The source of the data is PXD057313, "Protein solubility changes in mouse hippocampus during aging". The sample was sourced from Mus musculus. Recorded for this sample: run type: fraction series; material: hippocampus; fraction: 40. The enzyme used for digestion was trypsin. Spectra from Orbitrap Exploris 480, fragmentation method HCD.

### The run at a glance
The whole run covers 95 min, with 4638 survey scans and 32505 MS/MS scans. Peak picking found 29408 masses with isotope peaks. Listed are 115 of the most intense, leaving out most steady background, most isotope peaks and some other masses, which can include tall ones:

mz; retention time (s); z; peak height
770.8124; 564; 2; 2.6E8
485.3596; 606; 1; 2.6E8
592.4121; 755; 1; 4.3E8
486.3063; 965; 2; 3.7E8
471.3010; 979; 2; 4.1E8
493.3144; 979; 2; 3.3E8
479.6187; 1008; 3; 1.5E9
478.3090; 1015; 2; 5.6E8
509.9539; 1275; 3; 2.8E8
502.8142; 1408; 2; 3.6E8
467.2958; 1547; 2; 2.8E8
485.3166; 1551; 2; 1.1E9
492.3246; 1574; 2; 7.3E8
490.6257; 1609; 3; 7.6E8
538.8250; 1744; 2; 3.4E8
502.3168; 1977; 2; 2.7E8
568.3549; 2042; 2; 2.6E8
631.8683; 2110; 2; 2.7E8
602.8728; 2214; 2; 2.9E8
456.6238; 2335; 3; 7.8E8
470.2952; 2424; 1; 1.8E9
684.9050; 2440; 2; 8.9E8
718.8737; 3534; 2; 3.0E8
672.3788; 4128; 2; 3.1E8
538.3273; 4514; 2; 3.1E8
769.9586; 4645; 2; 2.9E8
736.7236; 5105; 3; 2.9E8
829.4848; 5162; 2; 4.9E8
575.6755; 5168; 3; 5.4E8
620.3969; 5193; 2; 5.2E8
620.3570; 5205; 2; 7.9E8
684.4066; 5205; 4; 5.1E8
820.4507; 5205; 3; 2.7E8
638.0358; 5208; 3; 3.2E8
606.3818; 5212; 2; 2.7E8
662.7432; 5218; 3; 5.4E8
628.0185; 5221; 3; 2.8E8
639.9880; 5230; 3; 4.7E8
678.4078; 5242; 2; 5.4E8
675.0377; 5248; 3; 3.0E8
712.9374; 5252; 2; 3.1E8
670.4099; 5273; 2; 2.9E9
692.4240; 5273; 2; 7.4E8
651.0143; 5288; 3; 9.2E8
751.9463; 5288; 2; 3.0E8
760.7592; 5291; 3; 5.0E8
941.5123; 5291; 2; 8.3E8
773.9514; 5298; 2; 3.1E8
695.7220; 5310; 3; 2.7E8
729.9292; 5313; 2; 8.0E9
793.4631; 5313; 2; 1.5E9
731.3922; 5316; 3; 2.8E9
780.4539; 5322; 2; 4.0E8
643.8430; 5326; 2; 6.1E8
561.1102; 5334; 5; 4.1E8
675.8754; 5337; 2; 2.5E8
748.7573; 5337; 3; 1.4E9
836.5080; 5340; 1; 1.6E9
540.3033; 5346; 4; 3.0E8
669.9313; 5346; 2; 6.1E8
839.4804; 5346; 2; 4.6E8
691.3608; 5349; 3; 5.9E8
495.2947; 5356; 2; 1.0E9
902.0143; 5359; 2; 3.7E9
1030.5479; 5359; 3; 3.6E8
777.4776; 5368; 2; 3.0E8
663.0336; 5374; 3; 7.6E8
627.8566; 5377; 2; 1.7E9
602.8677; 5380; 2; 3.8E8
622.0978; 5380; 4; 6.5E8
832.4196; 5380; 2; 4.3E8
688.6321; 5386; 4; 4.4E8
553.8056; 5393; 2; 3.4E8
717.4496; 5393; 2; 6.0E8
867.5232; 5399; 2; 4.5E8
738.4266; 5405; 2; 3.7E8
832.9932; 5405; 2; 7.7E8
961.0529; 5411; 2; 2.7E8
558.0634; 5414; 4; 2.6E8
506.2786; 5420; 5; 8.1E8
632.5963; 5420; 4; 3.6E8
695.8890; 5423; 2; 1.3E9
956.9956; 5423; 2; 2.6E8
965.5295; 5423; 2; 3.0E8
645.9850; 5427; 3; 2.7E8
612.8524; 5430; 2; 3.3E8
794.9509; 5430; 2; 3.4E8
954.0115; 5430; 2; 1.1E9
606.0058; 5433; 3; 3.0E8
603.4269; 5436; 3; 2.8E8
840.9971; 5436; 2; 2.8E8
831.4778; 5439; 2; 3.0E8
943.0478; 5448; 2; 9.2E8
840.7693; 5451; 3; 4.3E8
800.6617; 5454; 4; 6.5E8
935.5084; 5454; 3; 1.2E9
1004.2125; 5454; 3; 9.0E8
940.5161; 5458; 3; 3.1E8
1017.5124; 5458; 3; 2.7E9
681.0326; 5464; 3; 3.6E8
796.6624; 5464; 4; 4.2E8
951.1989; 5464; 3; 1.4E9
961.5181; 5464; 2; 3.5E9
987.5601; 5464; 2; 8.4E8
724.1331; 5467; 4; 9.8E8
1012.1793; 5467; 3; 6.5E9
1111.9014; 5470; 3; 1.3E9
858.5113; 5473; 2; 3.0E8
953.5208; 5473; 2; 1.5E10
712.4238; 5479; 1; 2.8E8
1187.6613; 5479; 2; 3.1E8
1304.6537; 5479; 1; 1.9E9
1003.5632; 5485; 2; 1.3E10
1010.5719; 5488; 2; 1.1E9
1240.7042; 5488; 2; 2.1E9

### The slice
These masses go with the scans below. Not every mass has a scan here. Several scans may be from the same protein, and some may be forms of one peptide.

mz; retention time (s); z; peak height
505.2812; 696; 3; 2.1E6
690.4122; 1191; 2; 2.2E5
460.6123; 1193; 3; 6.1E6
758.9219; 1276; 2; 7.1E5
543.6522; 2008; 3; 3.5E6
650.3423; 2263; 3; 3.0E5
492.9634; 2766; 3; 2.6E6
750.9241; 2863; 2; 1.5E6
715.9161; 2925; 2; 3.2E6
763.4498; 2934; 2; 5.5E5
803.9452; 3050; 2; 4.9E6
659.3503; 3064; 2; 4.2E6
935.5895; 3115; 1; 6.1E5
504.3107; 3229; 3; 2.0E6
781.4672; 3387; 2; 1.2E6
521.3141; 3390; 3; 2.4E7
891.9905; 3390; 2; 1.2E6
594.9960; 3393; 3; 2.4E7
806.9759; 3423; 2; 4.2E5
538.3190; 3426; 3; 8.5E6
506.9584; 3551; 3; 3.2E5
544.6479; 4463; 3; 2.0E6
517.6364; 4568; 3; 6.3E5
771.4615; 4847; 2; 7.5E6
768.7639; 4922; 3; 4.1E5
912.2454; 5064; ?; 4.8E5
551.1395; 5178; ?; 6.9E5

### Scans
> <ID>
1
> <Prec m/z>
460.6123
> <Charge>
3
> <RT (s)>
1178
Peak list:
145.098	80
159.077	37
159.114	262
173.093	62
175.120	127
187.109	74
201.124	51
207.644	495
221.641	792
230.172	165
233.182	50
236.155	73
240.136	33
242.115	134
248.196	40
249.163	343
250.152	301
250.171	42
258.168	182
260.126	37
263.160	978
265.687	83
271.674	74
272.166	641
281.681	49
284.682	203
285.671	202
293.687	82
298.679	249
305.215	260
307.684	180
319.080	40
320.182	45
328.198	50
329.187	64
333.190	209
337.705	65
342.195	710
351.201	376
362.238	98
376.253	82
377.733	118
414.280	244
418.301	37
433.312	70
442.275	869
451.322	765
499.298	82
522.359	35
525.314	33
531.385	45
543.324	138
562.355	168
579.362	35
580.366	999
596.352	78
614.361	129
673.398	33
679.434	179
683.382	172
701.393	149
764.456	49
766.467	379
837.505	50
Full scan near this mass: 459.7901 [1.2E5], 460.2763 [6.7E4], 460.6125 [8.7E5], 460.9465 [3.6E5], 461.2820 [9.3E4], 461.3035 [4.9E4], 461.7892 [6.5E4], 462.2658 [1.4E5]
Call: [+304.2071]-HTASVEK[+304.2071], very high, 99%
From: 3',5'-cyclic-AMP phosphodiesterase 4A (Pde4a, O89084)
Fragment matches: 580.366 is y2 | 263.160 is b2-H2O++ | 442.275 is b1 | 221.641 is b1++ | 451.322 is y1 | 342.195 is b4-H2O++ | 272.166 is b2++ | 766.467 is y4 | 351.201 is b4++ | 159.114 is int SV-CO | 305.215 is whole tag | 298.679 is b3-H2O++ | 414.280 is a1 | 307.684 is b3++ | 679.434 is y3 | 683.382 is b4-H2O | 562.355 is y2-H2O | 701.393 is b4 | 543.324 is b2 | 242.115 is int TAS-H2O | 614.361 is b3 | 145.098 is int TA-CO | 596.352 is b3-H2O | 187.109 is int SV | 433.312 is y1-H2O | 173.093 is int TA | 837.505 is y5 | 281.681 is y2-H2O++ | 159.077 is int AS | 260.126 is int TAS | 673.398 is a4 | 525.314 is b2-H2O

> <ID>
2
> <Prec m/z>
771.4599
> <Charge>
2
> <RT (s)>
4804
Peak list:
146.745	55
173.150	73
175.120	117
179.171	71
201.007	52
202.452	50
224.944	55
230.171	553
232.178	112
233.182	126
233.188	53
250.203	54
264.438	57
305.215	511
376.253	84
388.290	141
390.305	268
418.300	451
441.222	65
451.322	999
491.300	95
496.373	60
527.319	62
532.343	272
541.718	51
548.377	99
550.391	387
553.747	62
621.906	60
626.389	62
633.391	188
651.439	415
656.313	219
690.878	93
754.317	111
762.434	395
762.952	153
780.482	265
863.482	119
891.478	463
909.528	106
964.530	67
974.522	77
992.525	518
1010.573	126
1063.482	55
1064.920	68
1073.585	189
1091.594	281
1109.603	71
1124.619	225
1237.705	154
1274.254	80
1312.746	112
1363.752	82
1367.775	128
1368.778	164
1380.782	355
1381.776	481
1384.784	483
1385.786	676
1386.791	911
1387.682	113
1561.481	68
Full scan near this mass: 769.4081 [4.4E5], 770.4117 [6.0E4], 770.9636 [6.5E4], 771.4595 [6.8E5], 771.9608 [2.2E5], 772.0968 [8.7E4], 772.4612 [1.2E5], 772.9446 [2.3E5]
Call: [+304.2071]-LNTEETVK[+304.2071], very high, 99%
From: Phosphatidylinositol 4,5-bisphosphate 3-kinase catalytic subunit beta isoform (Pik3cb, Q8BTI9)
Fragment matches: 451.322 is y1 | 992.525 is b6 | 305.215 is whole tag | 891.478 is b5 | 418.300 is b1 | 651.439 is y3 | 762.434 is b4 | 550.391 is y2 | 1091.594 is b7 | 532.343 is b2 | 390.305 is a1 | 780.482 is y4 | 1124.619 is y7 | 1073.585 is b7-H2O | 633.391 is b3 | 762.952 is parent-NH3++ | 1010.573 is y6 | 863.482 is a5 | 909.528 is y5 | 974.522 is b6-H2O | 964.530 is a6

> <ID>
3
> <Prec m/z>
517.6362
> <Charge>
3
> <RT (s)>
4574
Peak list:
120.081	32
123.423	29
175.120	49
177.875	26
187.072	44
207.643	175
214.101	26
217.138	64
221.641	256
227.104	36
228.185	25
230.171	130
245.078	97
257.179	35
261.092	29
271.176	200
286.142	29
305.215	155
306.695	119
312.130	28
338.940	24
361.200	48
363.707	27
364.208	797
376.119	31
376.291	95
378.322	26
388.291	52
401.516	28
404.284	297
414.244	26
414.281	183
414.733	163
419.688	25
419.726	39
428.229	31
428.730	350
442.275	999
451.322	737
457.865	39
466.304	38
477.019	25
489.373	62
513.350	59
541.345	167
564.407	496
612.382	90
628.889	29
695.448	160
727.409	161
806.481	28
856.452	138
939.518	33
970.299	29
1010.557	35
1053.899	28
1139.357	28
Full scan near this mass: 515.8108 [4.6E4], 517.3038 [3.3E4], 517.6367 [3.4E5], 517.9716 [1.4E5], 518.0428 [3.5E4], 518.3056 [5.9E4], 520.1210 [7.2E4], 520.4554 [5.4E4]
Call: [+304.2071]-HVADEMLK[+304.2071], very high, 99%
From: Adenylate cyclase type 3 (Adcy3, Q8VHH7)
Fragment matches: 442.275 is b1 | 364.208 is b4++ | 451.322 is y1 | 564.407 is y2 | 428.730 is b5++ | 221.641 is b1++ | 271.176 is b2++ | 414.281 is a1 | 541.345 is b2 | 727.409 is b4 | 695.448 is y3 | 305.215 is whole tag | 856.452 is b5 | 306.695 is b3++ | 245.078 is int DE | 612.382 is b3 | 513.350 is a2 | 187.072 is int AD | 419.726 is b5-H2O++ | 1010.557 is y6 | 939.518 is y5 | 376.119 is int DEM | 286.142 is int VAD | 261.092 is int EM | 806.481 is y4-H2O

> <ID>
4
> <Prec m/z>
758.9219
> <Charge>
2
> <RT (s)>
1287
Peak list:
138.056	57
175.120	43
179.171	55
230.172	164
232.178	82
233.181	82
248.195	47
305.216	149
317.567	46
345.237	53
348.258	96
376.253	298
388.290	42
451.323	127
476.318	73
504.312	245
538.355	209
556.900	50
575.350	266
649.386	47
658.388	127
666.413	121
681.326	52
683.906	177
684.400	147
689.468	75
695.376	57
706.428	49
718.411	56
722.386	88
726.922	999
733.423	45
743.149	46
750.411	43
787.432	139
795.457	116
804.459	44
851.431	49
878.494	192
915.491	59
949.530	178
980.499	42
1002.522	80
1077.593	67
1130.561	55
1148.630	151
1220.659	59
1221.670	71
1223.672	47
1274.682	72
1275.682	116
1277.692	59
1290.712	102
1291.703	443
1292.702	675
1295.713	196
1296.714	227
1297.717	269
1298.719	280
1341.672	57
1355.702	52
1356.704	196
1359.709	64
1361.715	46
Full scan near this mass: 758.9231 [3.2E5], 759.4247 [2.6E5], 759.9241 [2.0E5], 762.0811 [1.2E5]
Call: [+304.2071]-AQAM[+15.9949]EQSK[+304.2071], very high, 99%
From: 3',5'-cyclic-AMP phosphodiesterase 4A (Pde4a, O89084)
Fragment matches: 726.922 is parent-CH4SO++ | 376.253 is b1 | 575.350 is b3 | 504.312 is b2 | 538.355 is y2 | 878.494 is y5-CH4SO | 949.530 is y6-CH4SO | 305.216 is whole tag | 787.432 is b5-CH4SO | 451.323 is y1 | 658.388 is b4-CH4SO | 666.413 is y3 | 795.457 is y4 | 348.258 is a1 | 722.386 is b4 | 1002.522 is b7-CH4SO | 476.318 is a2 | 1077.593 is y7-CH4SO | 915.491 is b6-CH4SO | 851.431 is b5 | 649.386 is y3-NH3 | 750.411 is parent-NH3++

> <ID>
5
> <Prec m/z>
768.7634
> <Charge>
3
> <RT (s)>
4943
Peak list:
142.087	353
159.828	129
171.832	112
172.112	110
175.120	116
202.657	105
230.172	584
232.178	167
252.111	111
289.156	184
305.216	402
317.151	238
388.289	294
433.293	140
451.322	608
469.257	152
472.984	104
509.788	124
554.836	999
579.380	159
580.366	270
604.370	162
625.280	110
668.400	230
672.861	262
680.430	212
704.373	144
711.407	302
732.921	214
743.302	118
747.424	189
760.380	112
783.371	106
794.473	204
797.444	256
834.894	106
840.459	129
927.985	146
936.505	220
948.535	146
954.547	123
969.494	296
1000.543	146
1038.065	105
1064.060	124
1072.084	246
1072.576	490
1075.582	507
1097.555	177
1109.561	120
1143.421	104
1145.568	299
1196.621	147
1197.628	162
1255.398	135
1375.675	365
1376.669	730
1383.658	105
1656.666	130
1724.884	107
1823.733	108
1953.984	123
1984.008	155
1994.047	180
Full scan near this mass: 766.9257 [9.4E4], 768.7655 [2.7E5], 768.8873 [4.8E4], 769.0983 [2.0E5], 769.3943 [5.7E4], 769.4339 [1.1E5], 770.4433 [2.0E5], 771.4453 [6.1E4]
Call: [+304.2071]-K[+304.2071]QQDVQEEMEK[+304.2071], very high, 99%
From: Tetratricopeptide repeat protein 5 (Ttc5, Q99LG4)
Fragment matches: 554.836 is b4++ | 451.322 is y1 | 305.216 is whole tag | 711.407 is y3 | 969.494 is y5 | 580.366 is y2 | 797.444 is b8++ | 668.400 is b6++ | 732.921 is b7++ | 1097.555 is y6 | 1197.628 is y7 iso1 | 604.370 is b5++ | 1196.621 is y7 | 433.293 is b2++

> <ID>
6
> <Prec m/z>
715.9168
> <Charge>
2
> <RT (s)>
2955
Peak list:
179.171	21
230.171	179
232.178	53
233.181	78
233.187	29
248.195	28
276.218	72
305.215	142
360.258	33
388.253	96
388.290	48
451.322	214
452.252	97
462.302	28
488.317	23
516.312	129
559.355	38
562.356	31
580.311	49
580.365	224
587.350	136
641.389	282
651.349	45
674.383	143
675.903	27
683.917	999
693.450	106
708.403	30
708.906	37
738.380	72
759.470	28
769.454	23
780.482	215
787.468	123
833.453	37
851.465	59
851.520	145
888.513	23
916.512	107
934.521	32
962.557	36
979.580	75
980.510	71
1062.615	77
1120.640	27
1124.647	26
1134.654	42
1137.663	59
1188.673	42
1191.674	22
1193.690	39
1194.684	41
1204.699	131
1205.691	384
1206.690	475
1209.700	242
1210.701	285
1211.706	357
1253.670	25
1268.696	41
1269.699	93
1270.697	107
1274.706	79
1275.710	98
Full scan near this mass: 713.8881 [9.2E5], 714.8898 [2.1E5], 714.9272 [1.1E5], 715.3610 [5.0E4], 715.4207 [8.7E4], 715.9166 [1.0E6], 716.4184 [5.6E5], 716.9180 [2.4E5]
Call: [+304.2071]-M[+15.9949]QASIEK[+304.2071], very high, 99%
From: Nucleophosmin (Npm1, Q61937)
Fragment matches: 683.917 is parent-CH4SO++ | 580.365 is y2 | 780.482 is y4 | 451.322 is y1 | 851.520 is y5 | 674.383 is b4-CH4SO | 305.215 is whole tag | 587.350 is b3-CH4SO | 516.312 is b2-CH4SO | 787.468 is b5-CH4SO | 916.512 is b6-CH4SO | 693.450 is y3 | 452.252 is b1 | 979.580 is y6 | 738.380 is b4 | 980.510 is b6 | 851.465 is b5 | 580.311 is b2 | 651.349 is b3 | 833.453 is b5-H2O | 962.557 is y6-NH3 | 562.356 is y2-H2O

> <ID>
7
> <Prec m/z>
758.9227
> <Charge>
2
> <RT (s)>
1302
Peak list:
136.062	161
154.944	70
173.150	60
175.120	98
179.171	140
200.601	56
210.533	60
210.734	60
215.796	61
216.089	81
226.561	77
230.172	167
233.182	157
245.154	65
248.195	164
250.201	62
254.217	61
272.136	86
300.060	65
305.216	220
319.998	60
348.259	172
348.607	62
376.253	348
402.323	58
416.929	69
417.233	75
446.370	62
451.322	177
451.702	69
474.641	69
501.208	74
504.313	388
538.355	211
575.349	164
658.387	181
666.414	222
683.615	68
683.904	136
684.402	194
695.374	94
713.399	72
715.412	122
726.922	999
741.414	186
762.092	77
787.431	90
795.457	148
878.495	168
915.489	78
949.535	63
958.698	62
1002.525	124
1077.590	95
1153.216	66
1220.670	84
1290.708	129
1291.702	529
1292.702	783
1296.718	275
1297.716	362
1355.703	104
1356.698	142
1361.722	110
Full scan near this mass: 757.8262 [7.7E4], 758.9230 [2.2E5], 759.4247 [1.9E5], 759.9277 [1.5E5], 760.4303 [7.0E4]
Same precursor as scan 4 and at about the same time. Recurring here: scan 4's b1, b2, b3, y1, y2, y3 and y4.
Call: [+304.2071]-AQAM[+15.9949]EQSK[+304.2071], very high, 99%
From: 3',5'-cyclic-AMP phosphodiesterase 4A (Pde4a, O89084)
Fragment matches: 726.922 is parent-CH4SO++ | 504.313 is b2 | 376.253 is b1 | 666.414 is y3 | 305.216 is whole tag | 538.355 is y2 | 658.387 is b4-CH4SO | 451.322 is y1 | 348.259 is a1 | 878.495 is y5-CH4SO | 575.349 is b3 | 795.457 is y4 | 1002.525 is b7-CH4SO | 1077.590 is y7-CH4SO | 787.431 is b5-CH4SO | 915.489 is b6-CH4SO | 949.535 is y6-CH4SO

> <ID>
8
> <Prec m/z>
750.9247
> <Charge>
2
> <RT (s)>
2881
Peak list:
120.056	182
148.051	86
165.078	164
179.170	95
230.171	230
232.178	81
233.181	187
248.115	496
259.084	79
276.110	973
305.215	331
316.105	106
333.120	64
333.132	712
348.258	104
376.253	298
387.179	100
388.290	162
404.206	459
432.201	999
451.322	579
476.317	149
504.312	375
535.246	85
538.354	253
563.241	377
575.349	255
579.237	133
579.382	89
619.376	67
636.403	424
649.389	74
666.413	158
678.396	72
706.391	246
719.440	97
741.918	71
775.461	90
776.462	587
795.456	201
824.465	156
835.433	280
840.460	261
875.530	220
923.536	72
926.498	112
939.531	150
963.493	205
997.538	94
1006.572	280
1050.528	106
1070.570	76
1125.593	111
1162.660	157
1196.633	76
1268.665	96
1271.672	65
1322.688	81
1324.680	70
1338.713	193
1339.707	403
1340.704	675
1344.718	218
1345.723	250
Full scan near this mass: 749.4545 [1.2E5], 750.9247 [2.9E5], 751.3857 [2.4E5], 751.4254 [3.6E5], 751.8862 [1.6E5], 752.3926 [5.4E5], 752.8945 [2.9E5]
Compared with scan 4, the neutral mass is about 15.99 Da lighter. The peaks in common include that scan's b1, b2, b3, y1, y2, y3 and y4. Moved by the same mass: scan 4's b4 to 706.391, b5 to 835.433.
Call: [+304.2071]-AQAMEQSK[+304.2071], very high, 99%
From: 3',5'-cyclic-AMP phosphodiesterase 4A (Pde4a, O89084)
Fragment matches: 451.322 is y1 | 504.312 is b2 | 305.215 is whole tag | 376.253 is b1 | 835.433 is b5 | 575.349 is b3 | 538.354 is y2 | 706.391 is b4 | 963.493 is b6 | 795.456 is y4 | 666.413 is y3 | 476.317 is a2 | 926.498 is y5 | 1125.593 is y7 | 1050.528 is b7 | 348.258 is a1 | 997.538 is y6 | 649.389 is y3-NH3 | 678.396 is a4 | 741.918 is parent-H2O++

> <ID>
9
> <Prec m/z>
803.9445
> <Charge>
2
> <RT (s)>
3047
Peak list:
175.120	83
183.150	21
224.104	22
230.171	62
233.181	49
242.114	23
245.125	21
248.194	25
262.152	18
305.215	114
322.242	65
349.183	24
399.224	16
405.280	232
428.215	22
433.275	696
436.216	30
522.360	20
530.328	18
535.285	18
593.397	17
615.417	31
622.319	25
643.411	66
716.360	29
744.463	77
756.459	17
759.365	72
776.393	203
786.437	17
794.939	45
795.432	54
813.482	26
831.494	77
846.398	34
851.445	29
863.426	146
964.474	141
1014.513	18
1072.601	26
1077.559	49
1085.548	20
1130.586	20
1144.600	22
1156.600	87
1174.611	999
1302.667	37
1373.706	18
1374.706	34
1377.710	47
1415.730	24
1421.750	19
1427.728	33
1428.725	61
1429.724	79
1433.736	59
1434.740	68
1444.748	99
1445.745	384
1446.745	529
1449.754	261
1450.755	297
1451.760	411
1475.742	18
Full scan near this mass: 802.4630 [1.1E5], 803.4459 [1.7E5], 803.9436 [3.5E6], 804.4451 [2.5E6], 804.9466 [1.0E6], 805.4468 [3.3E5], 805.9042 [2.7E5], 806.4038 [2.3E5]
Call: [+304.2071]-QPLTSPGSVSSSR, very high, 99%
From: Dematin (Dmtn, Q9WV69)
Fragment matches: 1174.611 is y12 | 433.275 is b1 | 405.280 is a1 | 776.393 is y8 | 863.426 is y9 | 964.474 is y10 | 305.215 is whole tag | 1156.600 is y12-H2O | 175.120 is y1 | 744.463 is b4 | 831.494 is b5 | 759.365 is y8-NH3 | 643.411 is b3 | 795.432 is parent-NH3++ | 1077.559 is y11 | 794.939 is parent-H2O++ | 846.398 is y9-NH3 | 615.417 is a3 | 436.216 is y4 | 813.482 is b5-H2O | 1072.601 is b8 | 622.319 is y6 | 1415.730 is b12-NH3 | 349.183 is y3 | 242.114 is int SPG | 224.104 is int SPG-H2O | 428.215 is int PGSVS | 245.125 is y2-NH3 | 530.328 is b2 | 535.285 is y5 | 262.152 is y2 | 399.224 is int PLTS
Another precursor seems to contribute: [+304.2071]-TSTQEYAAK[+304.2071], 2+, precursor 803.95. Ions: 522.360 is y2 | 593.397 is y3 | 756.459 is y4 | 851.445 is b5 | 1014.513 is b6 | 1085.548 is b7

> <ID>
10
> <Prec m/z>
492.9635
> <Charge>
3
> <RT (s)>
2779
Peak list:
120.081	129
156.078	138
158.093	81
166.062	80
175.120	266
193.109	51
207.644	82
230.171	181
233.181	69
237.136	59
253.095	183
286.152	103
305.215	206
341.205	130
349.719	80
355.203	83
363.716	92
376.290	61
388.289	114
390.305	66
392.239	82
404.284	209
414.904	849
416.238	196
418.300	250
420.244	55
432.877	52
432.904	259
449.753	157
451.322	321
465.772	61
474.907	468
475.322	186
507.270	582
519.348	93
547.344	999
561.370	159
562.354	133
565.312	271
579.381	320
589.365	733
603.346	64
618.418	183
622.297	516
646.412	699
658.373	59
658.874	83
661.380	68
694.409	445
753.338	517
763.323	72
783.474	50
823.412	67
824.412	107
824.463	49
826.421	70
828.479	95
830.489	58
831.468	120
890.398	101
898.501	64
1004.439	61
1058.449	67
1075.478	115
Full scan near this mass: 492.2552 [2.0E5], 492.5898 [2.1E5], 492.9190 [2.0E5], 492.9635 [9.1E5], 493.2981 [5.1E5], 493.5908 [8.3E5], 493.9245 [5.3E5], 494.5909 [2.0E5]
Call: [+304.2071]-IEVHDQK[+304.2071], very high, 99%
From: Adenylate cyclase type 3 (Adcy3, Q8VHH7)
Fragment matches: 547.344 is b2 | 646.412 is b3 | 694.409 is y3 | 451.322 is y1 | 579.381 is y2 | 418.300 is b1 | 305.215 is whole tag | 416.238 is y4++ | 618.418 is a3 | 561.370 is y2-H2O | 449.753 is b5++ | 562.354 is y2-NH3 | 831.468 is y4 | 519.348 is a2 | 392.239 is b4++ | 390.305 is a1 | 898.501 is b5 | 465.772 is y5++ | 783.474 is b4
Another precursor seems to contribute: [+304.2071]-VANHMDGFQR, 3+, precursor 493.59. Ions: 175.120 is y1 | 475.322 is b2 | 507.270 is y4 | 589.365 is b3 | 622.297 is y5 | 753.338 is y6 | 890.398 is y7 | 1004.439 is y8 | 1075.478 is y9

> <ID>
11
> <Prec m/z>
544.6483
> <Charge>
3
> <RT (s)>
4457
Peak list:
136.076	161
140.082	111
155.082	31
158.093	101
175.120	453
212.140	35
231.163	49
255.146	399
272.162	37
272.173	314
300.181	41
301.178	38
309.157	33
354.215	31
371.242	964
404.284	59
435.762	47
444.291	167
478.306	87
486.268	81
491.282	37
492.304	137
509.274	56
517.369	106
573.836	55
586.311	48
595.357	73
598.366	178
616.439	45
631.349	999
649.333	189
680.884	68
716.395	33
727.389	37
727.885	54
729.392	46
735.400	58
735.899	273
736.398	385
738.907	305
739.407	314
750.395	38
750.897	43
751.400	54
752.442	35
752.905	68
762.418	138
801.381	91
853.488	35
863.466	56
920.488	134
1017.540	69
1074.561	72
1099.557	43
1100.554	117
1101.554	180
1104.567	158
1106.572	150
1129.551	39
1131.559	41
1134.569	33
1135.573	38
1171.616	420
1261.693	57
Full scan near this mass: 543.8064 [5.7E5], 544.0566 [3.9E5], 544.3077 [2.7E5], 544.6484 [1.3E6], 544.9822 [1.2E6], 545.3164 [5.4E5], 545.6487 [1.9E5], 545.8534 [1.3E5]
Call: [+304.2071]-RPGPGTLYDVPR, very high, 99%
From: Breast cancer anti-estrogen resistance protein 1 (Bcar1, Q61140)
Fragment matches: 631.349 is b9++ | 371.242 is y3 | 175.120 is y1 | 1171.616 is y11 | 255.146 is y2-NH3 | 272.173 is y2 | 649.333 is y5 | 598.366 is b3-NH3 | 136.076 is immonium Y | 762.418 is y6 | 492.304 is b7++ | 920.488 is y8 | 158.093 is y1-NH3 | 486.268 is y4 | 1074.561 is y10 | 1017.540 is y9 | 680.884 is b10++ | 1261.693 is b9 | 863.466 is y7 | 509.274 is y9++ | 573.836 is b8++ | 231.163 is b1++ | 586.311 is y11++ | 435.762 is b6++ | 272.162 is int GTL | 853.488 is b6-NH3 | 752.442 is b5-NH3 | 309.157 is int PGPG | 155.082 is int PG | 354.215 is y3-NH3

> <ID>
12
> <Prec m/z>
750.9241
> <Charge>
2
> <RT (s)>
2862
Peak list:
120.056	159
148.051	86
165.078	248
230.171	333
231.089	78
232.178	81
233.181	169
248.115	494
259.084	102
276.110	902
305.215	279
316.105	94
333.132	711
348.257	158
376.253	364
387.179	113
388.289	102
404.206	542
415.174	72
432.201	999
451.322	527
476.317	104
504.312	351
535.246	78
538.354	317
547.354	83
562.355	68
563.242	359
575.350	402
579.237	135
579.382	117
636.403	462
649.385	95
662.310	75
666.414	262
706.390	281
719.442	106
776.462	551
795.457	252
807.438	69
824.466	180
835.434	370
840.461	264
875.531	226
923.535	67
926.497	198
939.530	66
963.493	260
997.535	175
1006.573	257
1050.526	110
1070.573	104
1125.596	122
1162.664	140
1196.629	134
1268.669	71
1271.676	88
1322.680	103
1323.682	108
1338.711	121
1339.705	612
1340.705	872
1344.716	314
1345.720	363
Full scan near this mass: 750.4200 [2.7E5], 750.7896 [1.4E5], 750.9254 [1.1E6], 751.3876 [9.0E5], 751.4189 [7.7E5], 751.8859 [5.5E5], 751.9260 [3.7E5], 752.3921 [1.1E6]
The same precursor as scan 8 and at about the same time. Recurring here: scan 8's b7, y1, y2, y3, y4, y5, y6 and y7.
Call: [+304.2071]-AQAMEQSK[+304.2071], very high, 99%
From: 3',5'-cyclic-AMP phosphodiesterase 4A (Pde4a, O89084)
Fragment matches: 451.322 is y1 | 575.350 is b3 | 835.434 is b5 | 376.253 is b1 | 504.312 is b2 | 538.354 is y2 | 706.390 is b4 | 305.215 is whole tag | 666.414 is y3 | 963.493 is b6 | 795.457 is y4 | 926.497 is y5 | 997.535 is y6 | 348.257 is a1 | 1125.596 is y7 | 1050.526 is b7 | 476.317 is a2 | 649.385 is y3-NH3 | 547.354 is a3 | 807.438 is a5

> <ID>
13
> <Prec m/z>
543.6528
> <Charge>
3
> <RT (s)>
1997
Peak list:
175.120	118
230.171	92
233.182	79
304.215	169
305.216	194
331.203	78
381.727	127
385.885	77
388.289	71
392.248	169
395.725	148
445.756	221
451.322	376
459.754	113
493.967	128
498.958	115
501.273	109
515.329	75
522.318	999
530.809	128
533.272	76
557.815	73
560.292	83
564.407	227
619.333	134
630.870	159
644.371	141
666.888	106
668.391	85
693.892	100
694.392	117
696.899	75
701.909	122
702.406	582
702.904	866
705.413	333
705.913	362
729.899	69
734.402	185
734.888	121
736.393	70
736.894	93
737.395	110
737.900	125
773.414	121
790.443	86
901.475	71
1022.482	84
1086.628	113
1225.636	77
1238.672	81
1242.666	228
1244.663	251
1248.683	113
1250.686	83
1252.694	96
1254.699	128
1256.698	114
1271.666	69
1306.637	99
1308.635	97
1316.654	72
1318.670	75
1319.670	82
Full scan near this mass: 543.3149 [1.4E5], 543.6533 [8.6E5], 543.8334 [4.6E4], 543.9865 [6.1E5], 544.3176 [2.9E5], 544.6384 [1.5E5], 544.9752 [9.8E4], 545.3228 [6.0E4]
Call: [+304.2071]-RAEEQM[+15.9949]LK[+304.2071], high, 90%
From: Eukaryotic translation initiation factor 3 subunit A (Eif3a, P23116)
Fragment matches: 522.318 is parent-CH4SO+++ | 451.322 is y1 | 564.407 is y2 | 305.216 is whole tag | 395.725 is b4++ | 644.371 is b3-NH3 | 773.414 is b4-NH3 | 459.754 is b5++ | 790.443 is b4 | 331.203 is b3++ | 533.272 is b6++ | 515.329 is b2-NH3 | 901.475 is b5-NH3

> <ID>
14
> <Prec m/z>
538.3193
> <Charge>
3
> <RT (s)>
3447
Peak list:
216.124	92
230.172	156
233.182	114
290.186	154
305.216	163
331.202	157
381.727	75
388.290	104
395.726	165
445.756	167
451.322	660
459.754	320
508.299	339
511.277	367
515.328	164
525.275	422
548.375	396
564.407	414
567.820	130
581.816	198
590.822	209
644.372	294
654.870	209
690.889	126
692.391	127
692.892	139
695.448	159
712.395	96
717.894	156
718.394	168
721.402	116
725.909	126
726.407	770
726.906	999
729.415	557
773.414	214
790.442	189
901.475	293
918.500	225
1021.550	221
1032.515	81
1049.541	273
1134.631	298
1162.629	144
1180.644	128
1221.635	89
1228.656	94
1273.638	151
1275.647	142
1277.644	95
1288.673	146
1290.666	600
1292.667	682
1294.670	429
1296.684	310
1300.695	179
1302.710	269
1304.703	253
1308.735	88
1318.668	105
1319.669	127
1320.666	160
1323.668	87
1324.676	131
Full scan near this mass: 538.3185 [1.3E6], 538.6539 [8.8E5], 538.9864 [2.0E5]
Against scan 13, this peptide measures about 16.00 Da lighter. Shared peaks include scan 13's b3++, b4, b4++, b5++, y1 and y2. Moved by the same mass, divided by the ion's charge: scan 13's b6++ to 525.275.
Call: [+304.2071]-RAEEQMLK[+304.2071], very high, 99%
From: Eukaryotic translation initiation factor 3 subunit A (Eif3a, P23116)
Fragment matches: 451.322 is y1 | 525.275 is b6++ | 564.407 is y2 | 459.754 is b5++ | 1134.631 is y7-H2O | 644.372 is b3-NH3 | 901.475 is b5-NH3 | 1049.541 is b6 | 918.500 is b5 | 1021.550 is a6 | 773.414 is b4-NH3 | 581.816 is b7++ | 790.442 is b4 | 395.726 is b4++ | 515.328 is b2-NH3 | 305.216 is whole tag | 695.448 is y3 | 331.202 is b3++ | 1162.629 is b7 | 1032.515 is b6-NH3

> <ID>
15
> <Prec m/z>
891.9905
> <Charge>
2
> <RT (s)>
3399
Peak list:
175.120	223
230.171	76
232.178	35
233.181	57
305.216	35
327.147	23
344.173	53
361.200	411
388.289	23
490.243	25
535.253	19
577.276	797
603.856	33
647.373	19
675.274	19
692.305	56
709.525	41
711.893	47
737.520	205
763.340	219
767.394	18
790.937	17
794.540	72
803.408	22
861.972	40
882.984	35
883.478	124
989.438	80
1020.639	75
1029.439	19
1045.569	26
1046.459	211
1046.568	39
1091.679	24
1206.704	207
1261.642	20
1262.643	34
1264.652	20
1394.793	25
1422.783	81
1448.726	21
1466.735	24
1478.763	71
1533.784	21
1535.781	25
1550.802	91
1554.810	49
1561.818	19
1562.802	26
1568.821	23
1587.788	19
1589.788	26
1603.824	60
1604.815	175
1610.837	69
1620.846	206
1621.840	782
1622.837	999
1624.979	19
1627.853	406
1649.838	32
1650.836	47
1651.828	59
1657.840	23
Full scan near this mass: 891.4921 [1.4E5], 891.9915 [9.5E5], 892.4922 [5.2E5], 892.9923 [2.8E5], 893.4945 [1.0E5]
Call: [+304.2071]-K[+304.2071]GPEADSEWR, very high, 99%
From: Eukaryotic translation initiation factor 3 subunit A (Eif3a, P23116)
Fragment matches: 577.276 is y4 | 361.200 is y2 | 175.120 is y1 | 763.340 is y6 | 1046.459 is y9 | 1206.704 is b6 | 737.520 is b1 | 883.478 is parent-NH3++ | 1422.783 is b8 | 989.438 is y8 | 1020.639 is b4 | 794.540 is b2 | 692.305 is y5 | 344.173 is y2-NH3 | 711.893 is b8++ | 709.525 is a1 | 305.216 is whole tag | 882.984 is parent-H2O++ | 603.856 is b6++ | 490.243 is y3 | 1394.793 is a8 | 1091.679 is b5 | 675.274 is y5-NH3 | 647.373 is b7++ | 1029.439 is y9-NH3

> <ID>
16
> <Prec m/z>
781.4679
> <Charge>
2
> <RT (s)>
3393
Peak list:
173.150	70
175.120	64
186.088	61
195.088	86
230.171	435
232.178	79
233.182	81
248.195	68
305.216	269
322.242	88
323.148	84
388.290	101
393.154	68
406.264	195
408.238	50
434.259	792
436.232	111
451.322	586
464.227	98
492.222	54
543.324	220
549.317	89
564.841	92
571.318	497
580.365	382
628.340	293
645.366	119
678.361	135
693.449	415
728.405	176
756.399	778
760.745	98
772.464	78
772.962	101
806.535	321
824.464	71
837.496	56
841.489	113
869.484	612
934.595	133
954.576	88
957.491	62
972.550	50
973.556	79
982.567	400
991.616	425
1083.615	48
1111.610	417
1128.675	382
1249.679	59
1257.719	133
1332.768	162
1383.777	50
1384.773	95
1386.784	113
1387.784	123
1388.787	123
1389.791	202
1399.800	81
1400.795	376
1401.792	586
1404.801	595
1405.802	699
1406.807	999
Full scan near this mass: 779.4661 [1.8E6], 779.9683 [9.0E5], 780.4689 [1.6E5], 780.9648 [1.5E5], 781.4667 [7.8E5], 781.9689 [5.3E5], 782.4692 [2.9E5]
Call: [+304.2071]-EHGQLLEK[+304.2071], very high, 99%
From: Exportin-1 (Xpo1, Q6P5F9)
Fragment matches: 434.259 is b1 | 756.399 is b4 | 869.484 is b5 | 451.322 is y1 | 571.318 is b2 | 991.616 is y6 | 1111.610 is b7 | 693.449 is y3 | 982.567 is b6 | 1128.675 is y7 | 580.365 is y2 | 806.535 is y4 | 628.340 is b3 | 305.216 is whole tag | 543.324 is a2 | 406.264 is a1 | 728.405 is a4 | 934.595 is y5 | 841.489 is a5 | 436.232 is int HGQL | 772.962 is parent-H2O++ iso1 | 564.841 is y7++ | 954.576 is a6 | 195.088 is int HG | 323.148 is int HGQ | 772.464 is parent-H2O++ | 186.088 is int GQ | 1083.615 is a7

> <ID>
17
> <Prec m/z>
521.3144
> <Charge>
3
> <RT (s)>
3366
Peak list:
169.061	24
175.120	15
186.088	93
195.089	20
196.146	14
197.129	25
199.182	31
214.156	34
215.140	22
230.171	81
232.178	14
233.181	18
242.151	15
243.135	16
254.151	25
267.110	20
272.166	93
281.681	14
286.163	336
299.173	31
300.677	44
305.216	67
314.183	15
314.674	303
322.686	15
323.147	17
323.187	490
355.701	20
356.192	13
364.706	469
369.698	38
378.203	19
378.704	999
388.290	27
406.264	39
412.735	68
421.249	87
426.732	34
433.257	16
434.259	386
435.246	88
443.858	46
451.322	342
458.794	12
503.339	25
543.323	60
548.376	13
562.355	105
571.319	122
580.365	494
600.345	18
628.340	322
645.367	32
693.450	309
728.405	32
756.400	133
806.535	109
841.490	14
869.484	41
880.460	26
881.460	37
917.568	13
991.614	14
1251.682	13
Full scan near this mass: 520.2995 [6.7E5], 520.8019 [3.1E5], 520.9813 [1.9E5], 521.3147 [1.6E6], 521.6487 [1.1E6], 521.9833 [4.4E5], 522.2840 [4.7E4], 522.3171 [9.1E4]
Same neutral mass as scan 16, in a different charge state and at about the same time. Recurring here: scan 16's b3, b4, b5, y1, y2, y3, y4 and y6.
Call: [+304.2071]-EHGQLLEK[+304.2071], very high, 99%
From: Exportin-1 (Xpo1, Q6P5F9)
Fragment matches: 378.704 is b4++ | 580.365 is y2 | 434.259 is b1 | 451.322 is y1 | 286.163 is b2++ | 628.340 is b3 | 693.450 is y3 | 314.674 is b3++ | 756.400 is b4 | 571.319 is b2 | 806.535 is y4 | 562.355 is y2-H2O | 186.088 is int GQ | 435.246 is b5++ | 305.216 is whole tag | 543.323 is a2 | 869.484 is b5 | 406.264 is a1 | 369.698 is b4-H2O++ | 426.732 is b5-NH3++ | 214.156 is int QL-CO | 728.405 is a4 | 299.173 is int GQL | 215.140 is int LE-CO | 195.089 is int HG | 600.345 is a3 | 323.147 is int HGQ | 243.135 is int LE | 242.151 is int QL | 281.681 is y2-H2O++ | 841.490 is a5 | 991.614 is y6 | 917.568 is y5-NH3 | 458.794 is y5-H2O++

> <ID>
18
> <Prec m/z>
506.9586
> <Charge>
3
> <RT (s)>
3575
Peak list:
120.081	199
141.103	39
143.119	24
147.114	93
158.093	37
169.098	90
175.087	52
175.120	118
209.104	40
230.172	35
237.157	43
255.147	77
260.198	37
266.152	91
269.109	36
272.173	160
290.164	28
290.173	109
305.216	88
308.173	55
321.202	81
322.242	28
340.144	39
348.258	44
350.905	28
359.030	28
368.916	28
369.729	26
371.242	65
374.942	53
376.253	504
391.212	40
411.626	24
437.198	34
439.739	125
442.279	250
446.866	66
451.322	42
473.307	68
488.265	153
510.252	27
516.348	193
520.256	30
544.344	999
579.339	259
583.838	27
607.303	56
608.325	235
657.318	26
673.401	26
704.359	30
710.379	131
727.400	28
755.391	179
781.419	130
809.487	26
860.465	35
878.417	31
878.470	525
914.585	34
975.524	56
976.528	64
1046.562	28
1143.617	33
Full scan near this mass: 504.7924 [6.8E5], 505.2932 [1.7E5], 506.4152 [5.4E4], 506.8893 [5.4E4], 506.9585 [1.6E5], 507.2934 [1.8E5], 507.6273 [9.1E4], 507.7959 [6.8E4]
Call: [+304.2071]-APAPPAMHAVPR, very high, 99%
From: F-box and leucine-rich repeat protein 18 (Fbxl18, E9PYR1)
Fragment matches: 544.344 is b3 | 878.470 is y8 | 376.253 is b1 | 579.339 is y5 | 442.279 is y4 | 516.348 is a3 | 272.173 is y2 | 488.265 is y9++ | 710.379 is y6 | 781.419 is y7 | 439.739 is y8++ | 175.120 is y1 | 290.173 is y5++ | 266.152 is int PAP | 169.098 is int PA | 305.216 is whole tag | 255.147 is y2-NH3 | 473.307 is b2 | 371.242 is y3 | 976.528 is y9 iso1 | 975.524 is y9 | 607.303 is int PAMHAV | 308.173 is int HAV | 348.258 is a1 | 209.104 is int HA | 391.212 is y7++ | 141.103 is int PA-CO | 340.144 is int AMH | 158.093 is y1-NH3 | 269.109 is int MH | 437.198 is int PAMH | 1143.617 is y11 | 1046.562 is y10 | 809.487 is b6

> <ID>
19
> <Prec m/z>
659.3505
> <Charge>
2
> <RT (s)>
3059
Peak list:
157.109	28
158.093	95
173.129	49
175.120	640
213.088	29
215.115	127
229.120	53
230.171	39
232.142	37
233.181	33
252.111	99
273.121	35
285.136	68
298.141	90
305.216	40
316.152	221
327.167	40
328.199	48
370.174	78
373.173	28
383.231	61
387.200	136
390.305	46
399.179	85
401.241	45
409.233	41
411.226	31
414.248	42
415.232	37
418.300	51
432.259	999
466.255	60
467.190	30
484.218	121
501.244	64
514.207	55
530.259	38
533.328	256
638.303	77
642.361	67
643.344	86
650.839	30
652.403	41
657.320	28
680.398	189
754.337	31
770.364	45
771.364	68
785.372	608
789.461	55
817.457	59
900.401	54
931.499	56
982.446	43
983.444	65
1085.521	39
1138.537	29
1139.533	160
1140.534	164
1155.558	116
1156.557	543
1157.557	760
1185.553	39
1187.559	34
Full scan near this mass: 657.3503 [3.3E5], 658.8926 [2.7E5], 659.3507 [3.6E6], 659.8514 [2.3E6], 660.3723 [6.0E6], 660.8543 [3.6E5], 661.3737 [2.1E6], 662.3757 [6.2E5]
Call: [+304.2071]-IDFHNPDR, very high, 99%
From: Guanine nucleotide-binding protein G(z) subunit alpha (Gnaz, O70443)
Fragment matches: 175.120 is y1 | 785.372 is y6 | 533.328 is b2 | 680.398 is b3 | 387.200 is y3 | 484.218 is y4-NH3 | 158.093 is y1-NH3 | 399.179 is int FHN | 370.174 is y3-NH3 | 638.303 is y5 | 501.244 is y4 | 466.255 is b5++ | 817.457 is b4 | 931.499 is b5 | 789.461 is a4 | 514.207 is int DFHN | 900.401 is y7 | 418.300 is b1 | 390.305 is a1 | 409.233 is b4++ | 652.403 is a3 | 305.216 is whole tag | 273.121 is y2-NH3 | 650.839 is parent-NH3++ | 157.109 is y1-H2O

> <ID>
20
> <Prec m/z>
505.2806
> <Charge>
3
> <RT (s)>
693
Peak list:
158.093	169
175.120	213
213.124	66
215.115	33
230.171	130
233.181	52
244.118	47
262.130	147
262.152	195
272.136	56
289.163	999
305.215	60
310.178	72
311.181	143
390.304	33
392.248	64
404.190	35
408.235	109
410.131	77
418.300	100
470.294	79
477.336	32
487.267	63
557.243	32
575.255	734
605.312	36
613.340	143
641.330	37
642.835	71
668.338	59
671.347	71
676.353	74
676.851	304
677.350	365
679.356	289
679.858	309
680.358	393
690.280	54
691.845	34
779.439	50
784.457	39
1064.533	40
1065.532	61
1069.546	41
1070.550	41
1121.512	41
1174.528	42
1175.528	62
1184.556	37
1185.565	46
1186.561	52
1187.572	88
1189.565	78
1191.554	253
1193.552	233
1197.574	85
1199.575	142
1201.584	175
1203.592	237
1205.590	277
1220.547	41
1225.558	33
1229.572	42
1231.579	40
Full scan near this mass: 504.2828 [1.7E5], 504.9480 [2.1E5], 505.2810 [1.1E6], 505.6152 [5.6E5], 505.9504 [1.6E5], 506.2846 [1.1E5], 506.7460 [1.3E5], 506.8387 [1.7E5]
Call: [+304.2071]-SK[+304.2071]DGGGDGGR, very high, 99%
From: Threonine--tRNA ligase 1, cytoplasmic (Tars1, Q9D0R2)
Fragment matches: 289.163 is y3 | 575.255 is y7 | 175.120 is y1 | 158.093 is y1-NH3 | 613.340 is b7++ | 470.294 is b3++ | 392.248 is b1 | 305.215 is whole tag | 272.136 is y3-NH3 | 690.280 is y8 | 404.190 is y4 | 215.115 is y2-NH3 | 557.243 is y7-H2O

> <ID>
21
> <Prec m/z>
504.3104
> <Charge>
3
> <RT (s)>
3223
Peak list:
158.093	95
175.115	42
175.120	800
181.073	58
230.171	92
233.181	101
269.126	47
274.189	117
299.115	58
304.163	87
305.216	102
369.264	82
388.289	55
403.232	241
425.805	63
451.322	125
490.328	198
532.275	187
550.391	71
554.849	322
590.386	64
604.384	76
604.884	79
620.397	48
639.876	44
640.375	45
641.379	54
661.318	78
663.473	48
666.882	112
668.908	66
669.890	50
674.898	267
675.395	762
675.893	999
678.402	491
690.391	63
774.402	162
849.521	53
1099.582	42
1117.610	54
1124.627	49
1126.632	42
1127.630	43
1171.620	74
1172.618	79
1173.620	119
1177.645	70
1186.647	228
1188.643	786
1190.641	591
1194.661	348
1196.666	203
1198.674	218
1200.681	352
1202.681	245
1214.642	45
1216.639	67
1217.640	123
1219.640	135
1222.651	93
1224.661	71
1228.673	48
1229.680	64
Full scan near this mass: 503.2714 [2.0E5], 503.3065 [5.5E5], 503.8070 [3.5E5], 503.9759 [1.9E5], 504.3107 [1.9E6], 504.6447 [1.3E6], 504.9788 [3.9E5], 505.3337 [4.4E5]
Call: [+304.2071]-K[+304.2071]LEEVER, very high, 99%
From: Eukaryotic translation initiation factor 3 subunit A (Eif3a, P23116)
Fragment matches: 175.120 is y1 | 554.849 is b4++ | 403.232 is y3 | 490.328 is b3++ | 532.275 is y4 | 774.402 is y6 | 305.216 is whole tag | 158.093 is y1-NH3 | 304.163 is y2 | 369.264 is b1++ | 604.884 is b5++ iso1 | 661.318 is y5 | 604.384 is b5++ | 668.908 is b6++ | 425.805 is b2++

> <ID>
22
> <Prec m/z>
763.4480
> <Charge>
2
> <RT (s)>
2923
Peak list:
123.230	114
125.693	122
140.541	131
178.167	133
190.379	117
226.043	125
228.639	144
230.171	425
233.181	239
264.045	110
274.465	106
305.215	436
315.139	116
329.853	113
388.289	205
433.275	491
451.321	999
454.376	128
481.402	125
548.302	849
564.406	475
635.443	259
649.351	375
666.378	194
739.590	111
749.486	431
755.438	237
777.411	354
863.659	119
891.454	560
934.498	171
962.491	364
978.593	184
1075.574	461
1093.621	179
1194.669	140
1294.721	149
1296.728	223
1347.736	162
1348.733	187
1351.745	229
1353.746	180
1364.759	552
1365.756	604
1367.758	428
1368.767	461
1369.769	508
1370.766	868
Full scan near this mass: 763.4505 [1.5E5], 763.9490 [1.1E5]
Call: [+304.2071]-QDTQNALK[+304.2071], very high, 99%
From: Trafficking protein particle complex subunit 11 (Trappc11, B2RXC1)
Fragment matches: 451.321 is y1 | 548.302 is b2 | 891.454 is b5 | 433.275 is b1 | 564.406 is y2 | 1075.574 is b7 | 305.215 is whole tag | 749.486 is y4 | 649.351 is b3 | 962.491 is b6 | 777.411 is b4 | 635.443 is y3 | 978.593 is y6 | 1093.621 is y7 | 934.498 is a6

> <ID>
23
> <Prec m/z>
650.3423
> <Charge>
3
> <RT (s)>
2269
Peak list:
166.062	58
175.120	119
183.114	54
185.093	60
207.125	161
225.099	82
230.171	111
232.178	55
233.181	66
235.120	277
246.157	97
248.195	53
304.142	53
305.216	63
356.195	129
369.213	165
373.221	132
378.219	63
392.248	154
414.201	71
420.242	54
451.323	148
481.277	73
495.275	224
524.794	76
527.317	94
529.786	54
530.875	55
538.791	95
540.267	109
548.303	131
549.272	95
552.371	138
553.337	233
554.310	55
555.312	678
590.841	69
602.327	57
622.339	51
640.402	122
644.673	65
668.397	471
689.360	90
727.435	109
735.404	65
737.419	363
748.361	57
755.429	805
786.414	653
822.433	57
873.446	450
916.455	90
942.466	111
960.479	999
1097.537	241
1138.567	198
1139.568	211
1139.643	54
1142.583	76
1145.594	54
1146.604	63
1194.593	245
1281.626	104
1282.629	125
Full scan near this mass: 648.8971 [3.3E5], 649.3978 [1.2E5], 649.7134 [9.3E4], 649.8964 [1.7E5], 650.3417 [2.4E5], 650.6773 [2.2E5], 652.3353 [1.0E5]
Call: [+304.2071]-SYISPHSSPSQTPTR, very high, 99%
From: Autophagy related 2B (Atg2b, A0A1Y7VNP1)
Fragment matches: 960.479 is y9 | 755.429 is b4 | 555.312 is b2 | 786.414 is y7 | 668.397 is b3 | 873.446 is y8 | 737.419 is b4-H2O | 235.120 is int PH | 1194.593 is y11 | 1097.537 is y10 | 495.275 is b6++ | 207.125 is int PH-CO | 392.248 is b1 | 373.221 is y3 | 356.195 is y3-NH3 | 1282.629 is y12 iso1 | 640.402 is a3 | 175.120 is y1 | 942.466 is y9-H2O | 540.267 is y10-H2O++ | 727.435 is a4 | 1281.626 is y12 | 549.272 is y10++ | 538.791 is b7++ | 527.317 is a2 | 689.360 is y6 | 225.099 is int HS | 414.201 is int PSQT | 644.673 is parent-NH3+++ | 305.216 is whole tag | 1146.604 is b8-H2O iso1 | 185.093 is int SP | 602.327 is y5 | 529.786 is b7-H2O++ | 1145.594 is b8-H2O

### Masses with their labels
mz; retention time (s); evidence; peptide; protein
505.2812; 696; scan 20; [+304.2071]-SK[+304.2071]DGGGDGGR; Tars1
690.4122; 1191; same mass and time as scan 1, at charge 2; [+304.2071]-HTASVEK[+304.2071]; Pde4a
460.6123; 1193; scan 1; [+304.2071]-HTASVEK[+304.2071]; Pde4a
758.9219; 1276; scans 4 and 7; [+304.2071]-AQAM[+15.9949]EQSK[+304.2071]; Pde4a
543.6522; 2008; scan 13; [+304.2071]-RAEEQM[+15.9949]LK[+304.2071]; Eif3a
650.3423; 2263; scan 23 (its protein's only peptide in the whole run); [+304.2071]-SYISPHSSPSQTPTR; Atg2b (rests on one peptide)
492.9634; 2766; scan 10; [+304.2071]-IEVHDQK[+304.2071]; Adcy3
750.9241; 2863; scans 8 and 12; [+304.2071]-AQAMEQSK[+304.2071]; Pde4a
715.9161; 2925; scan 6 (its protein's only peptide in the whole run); [+304.2071]-M[+15.9949]QASIEK[+304.2071]; Npm1 (rests on one peptide)
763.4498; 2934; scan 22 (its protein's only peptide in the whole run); [+304.2071]-QDTQNALK[+304.2071]; Trappc11 (rests on one peptide)
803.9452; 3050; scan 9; [+304.2071]-QPLTSPGSVSSSR; Dmtn
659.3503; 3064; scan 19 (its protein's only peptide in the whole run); [+304.2071]-IDFHNPDR; Gnaz (rests on one peptide)
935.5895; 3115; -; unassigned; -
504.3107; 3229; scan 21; [+304.2071]-K[+304.2071]LEEVER; Eif3a
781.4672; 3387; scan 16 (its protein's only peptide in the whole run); [+304.2071]-EHGQLLEK[+304.2071]; Xpo1 (rests on one peptide)
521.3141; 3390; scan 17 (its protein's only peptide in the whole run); [+304.2071]-EHGQLLEK[+304.2071]; Xpo1 (rests on one peptide)
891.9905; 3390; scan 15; [+304.2071]-K[+304.2071]GPEADSEWR; Eif3a
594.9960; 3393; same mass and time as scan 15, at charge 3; [+304.2071]-K[+304.2071]GPEADSEWR; Eif3a
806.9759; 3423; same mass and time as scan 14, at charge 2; [+304.2071]-RAEEQMLK[+304.2071]; Eif3a
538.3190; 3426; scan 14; [+304.2071]-RAEEQMLK[+304.2071]; Eif3a
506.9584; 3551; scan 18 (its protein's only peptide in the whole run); [+304.2071]-APAPPAMHAVPR; Fbxl18 (rests on one peptide)
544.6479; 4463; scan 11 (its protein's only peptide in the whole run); [+304.2071]-RPGPGTLYDVPR; Bcar1 (rests on one peptide)
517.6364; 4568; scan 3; [+304.2071]-HVADEMLK[+304.2071]; Adcy3
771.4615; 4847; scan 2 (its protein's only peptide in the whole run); [+304.2071]-LNTEETVK[+304.2071]; Pik3cb (rests on one peptide)
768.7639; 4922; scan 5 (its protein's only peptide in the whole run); [+304.2071]-K[+304.2071]QQDVQEEMEK[+304.2071]; Ttc5 (rests on one peptide)
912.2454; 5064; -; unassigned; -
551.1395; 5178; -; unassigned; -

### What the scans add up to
- Scans 1, 4, 7, 8 and 12: 2 peptides of 3',5'-cyclic-AMP phosphodiesterase 4A (Pde4a, O89084). These scans cover residues 620-626 and 728-735 of its 844 residues.
- Scans 3 and 10: 2 peptides of Adenylate cyclase type 3 (Adcy3, Q8VHH7). These scans cover residues 286-293 and 873-879 of its 1145 residues.
- Scans 13, 14, 15 and 21: 3 peptides of Eukaryotic translation initiation factor 3 subunit A (Eif3a, P23116). These scans cover residues 817-824, 850-856 and 901-910 of its 1344 residues.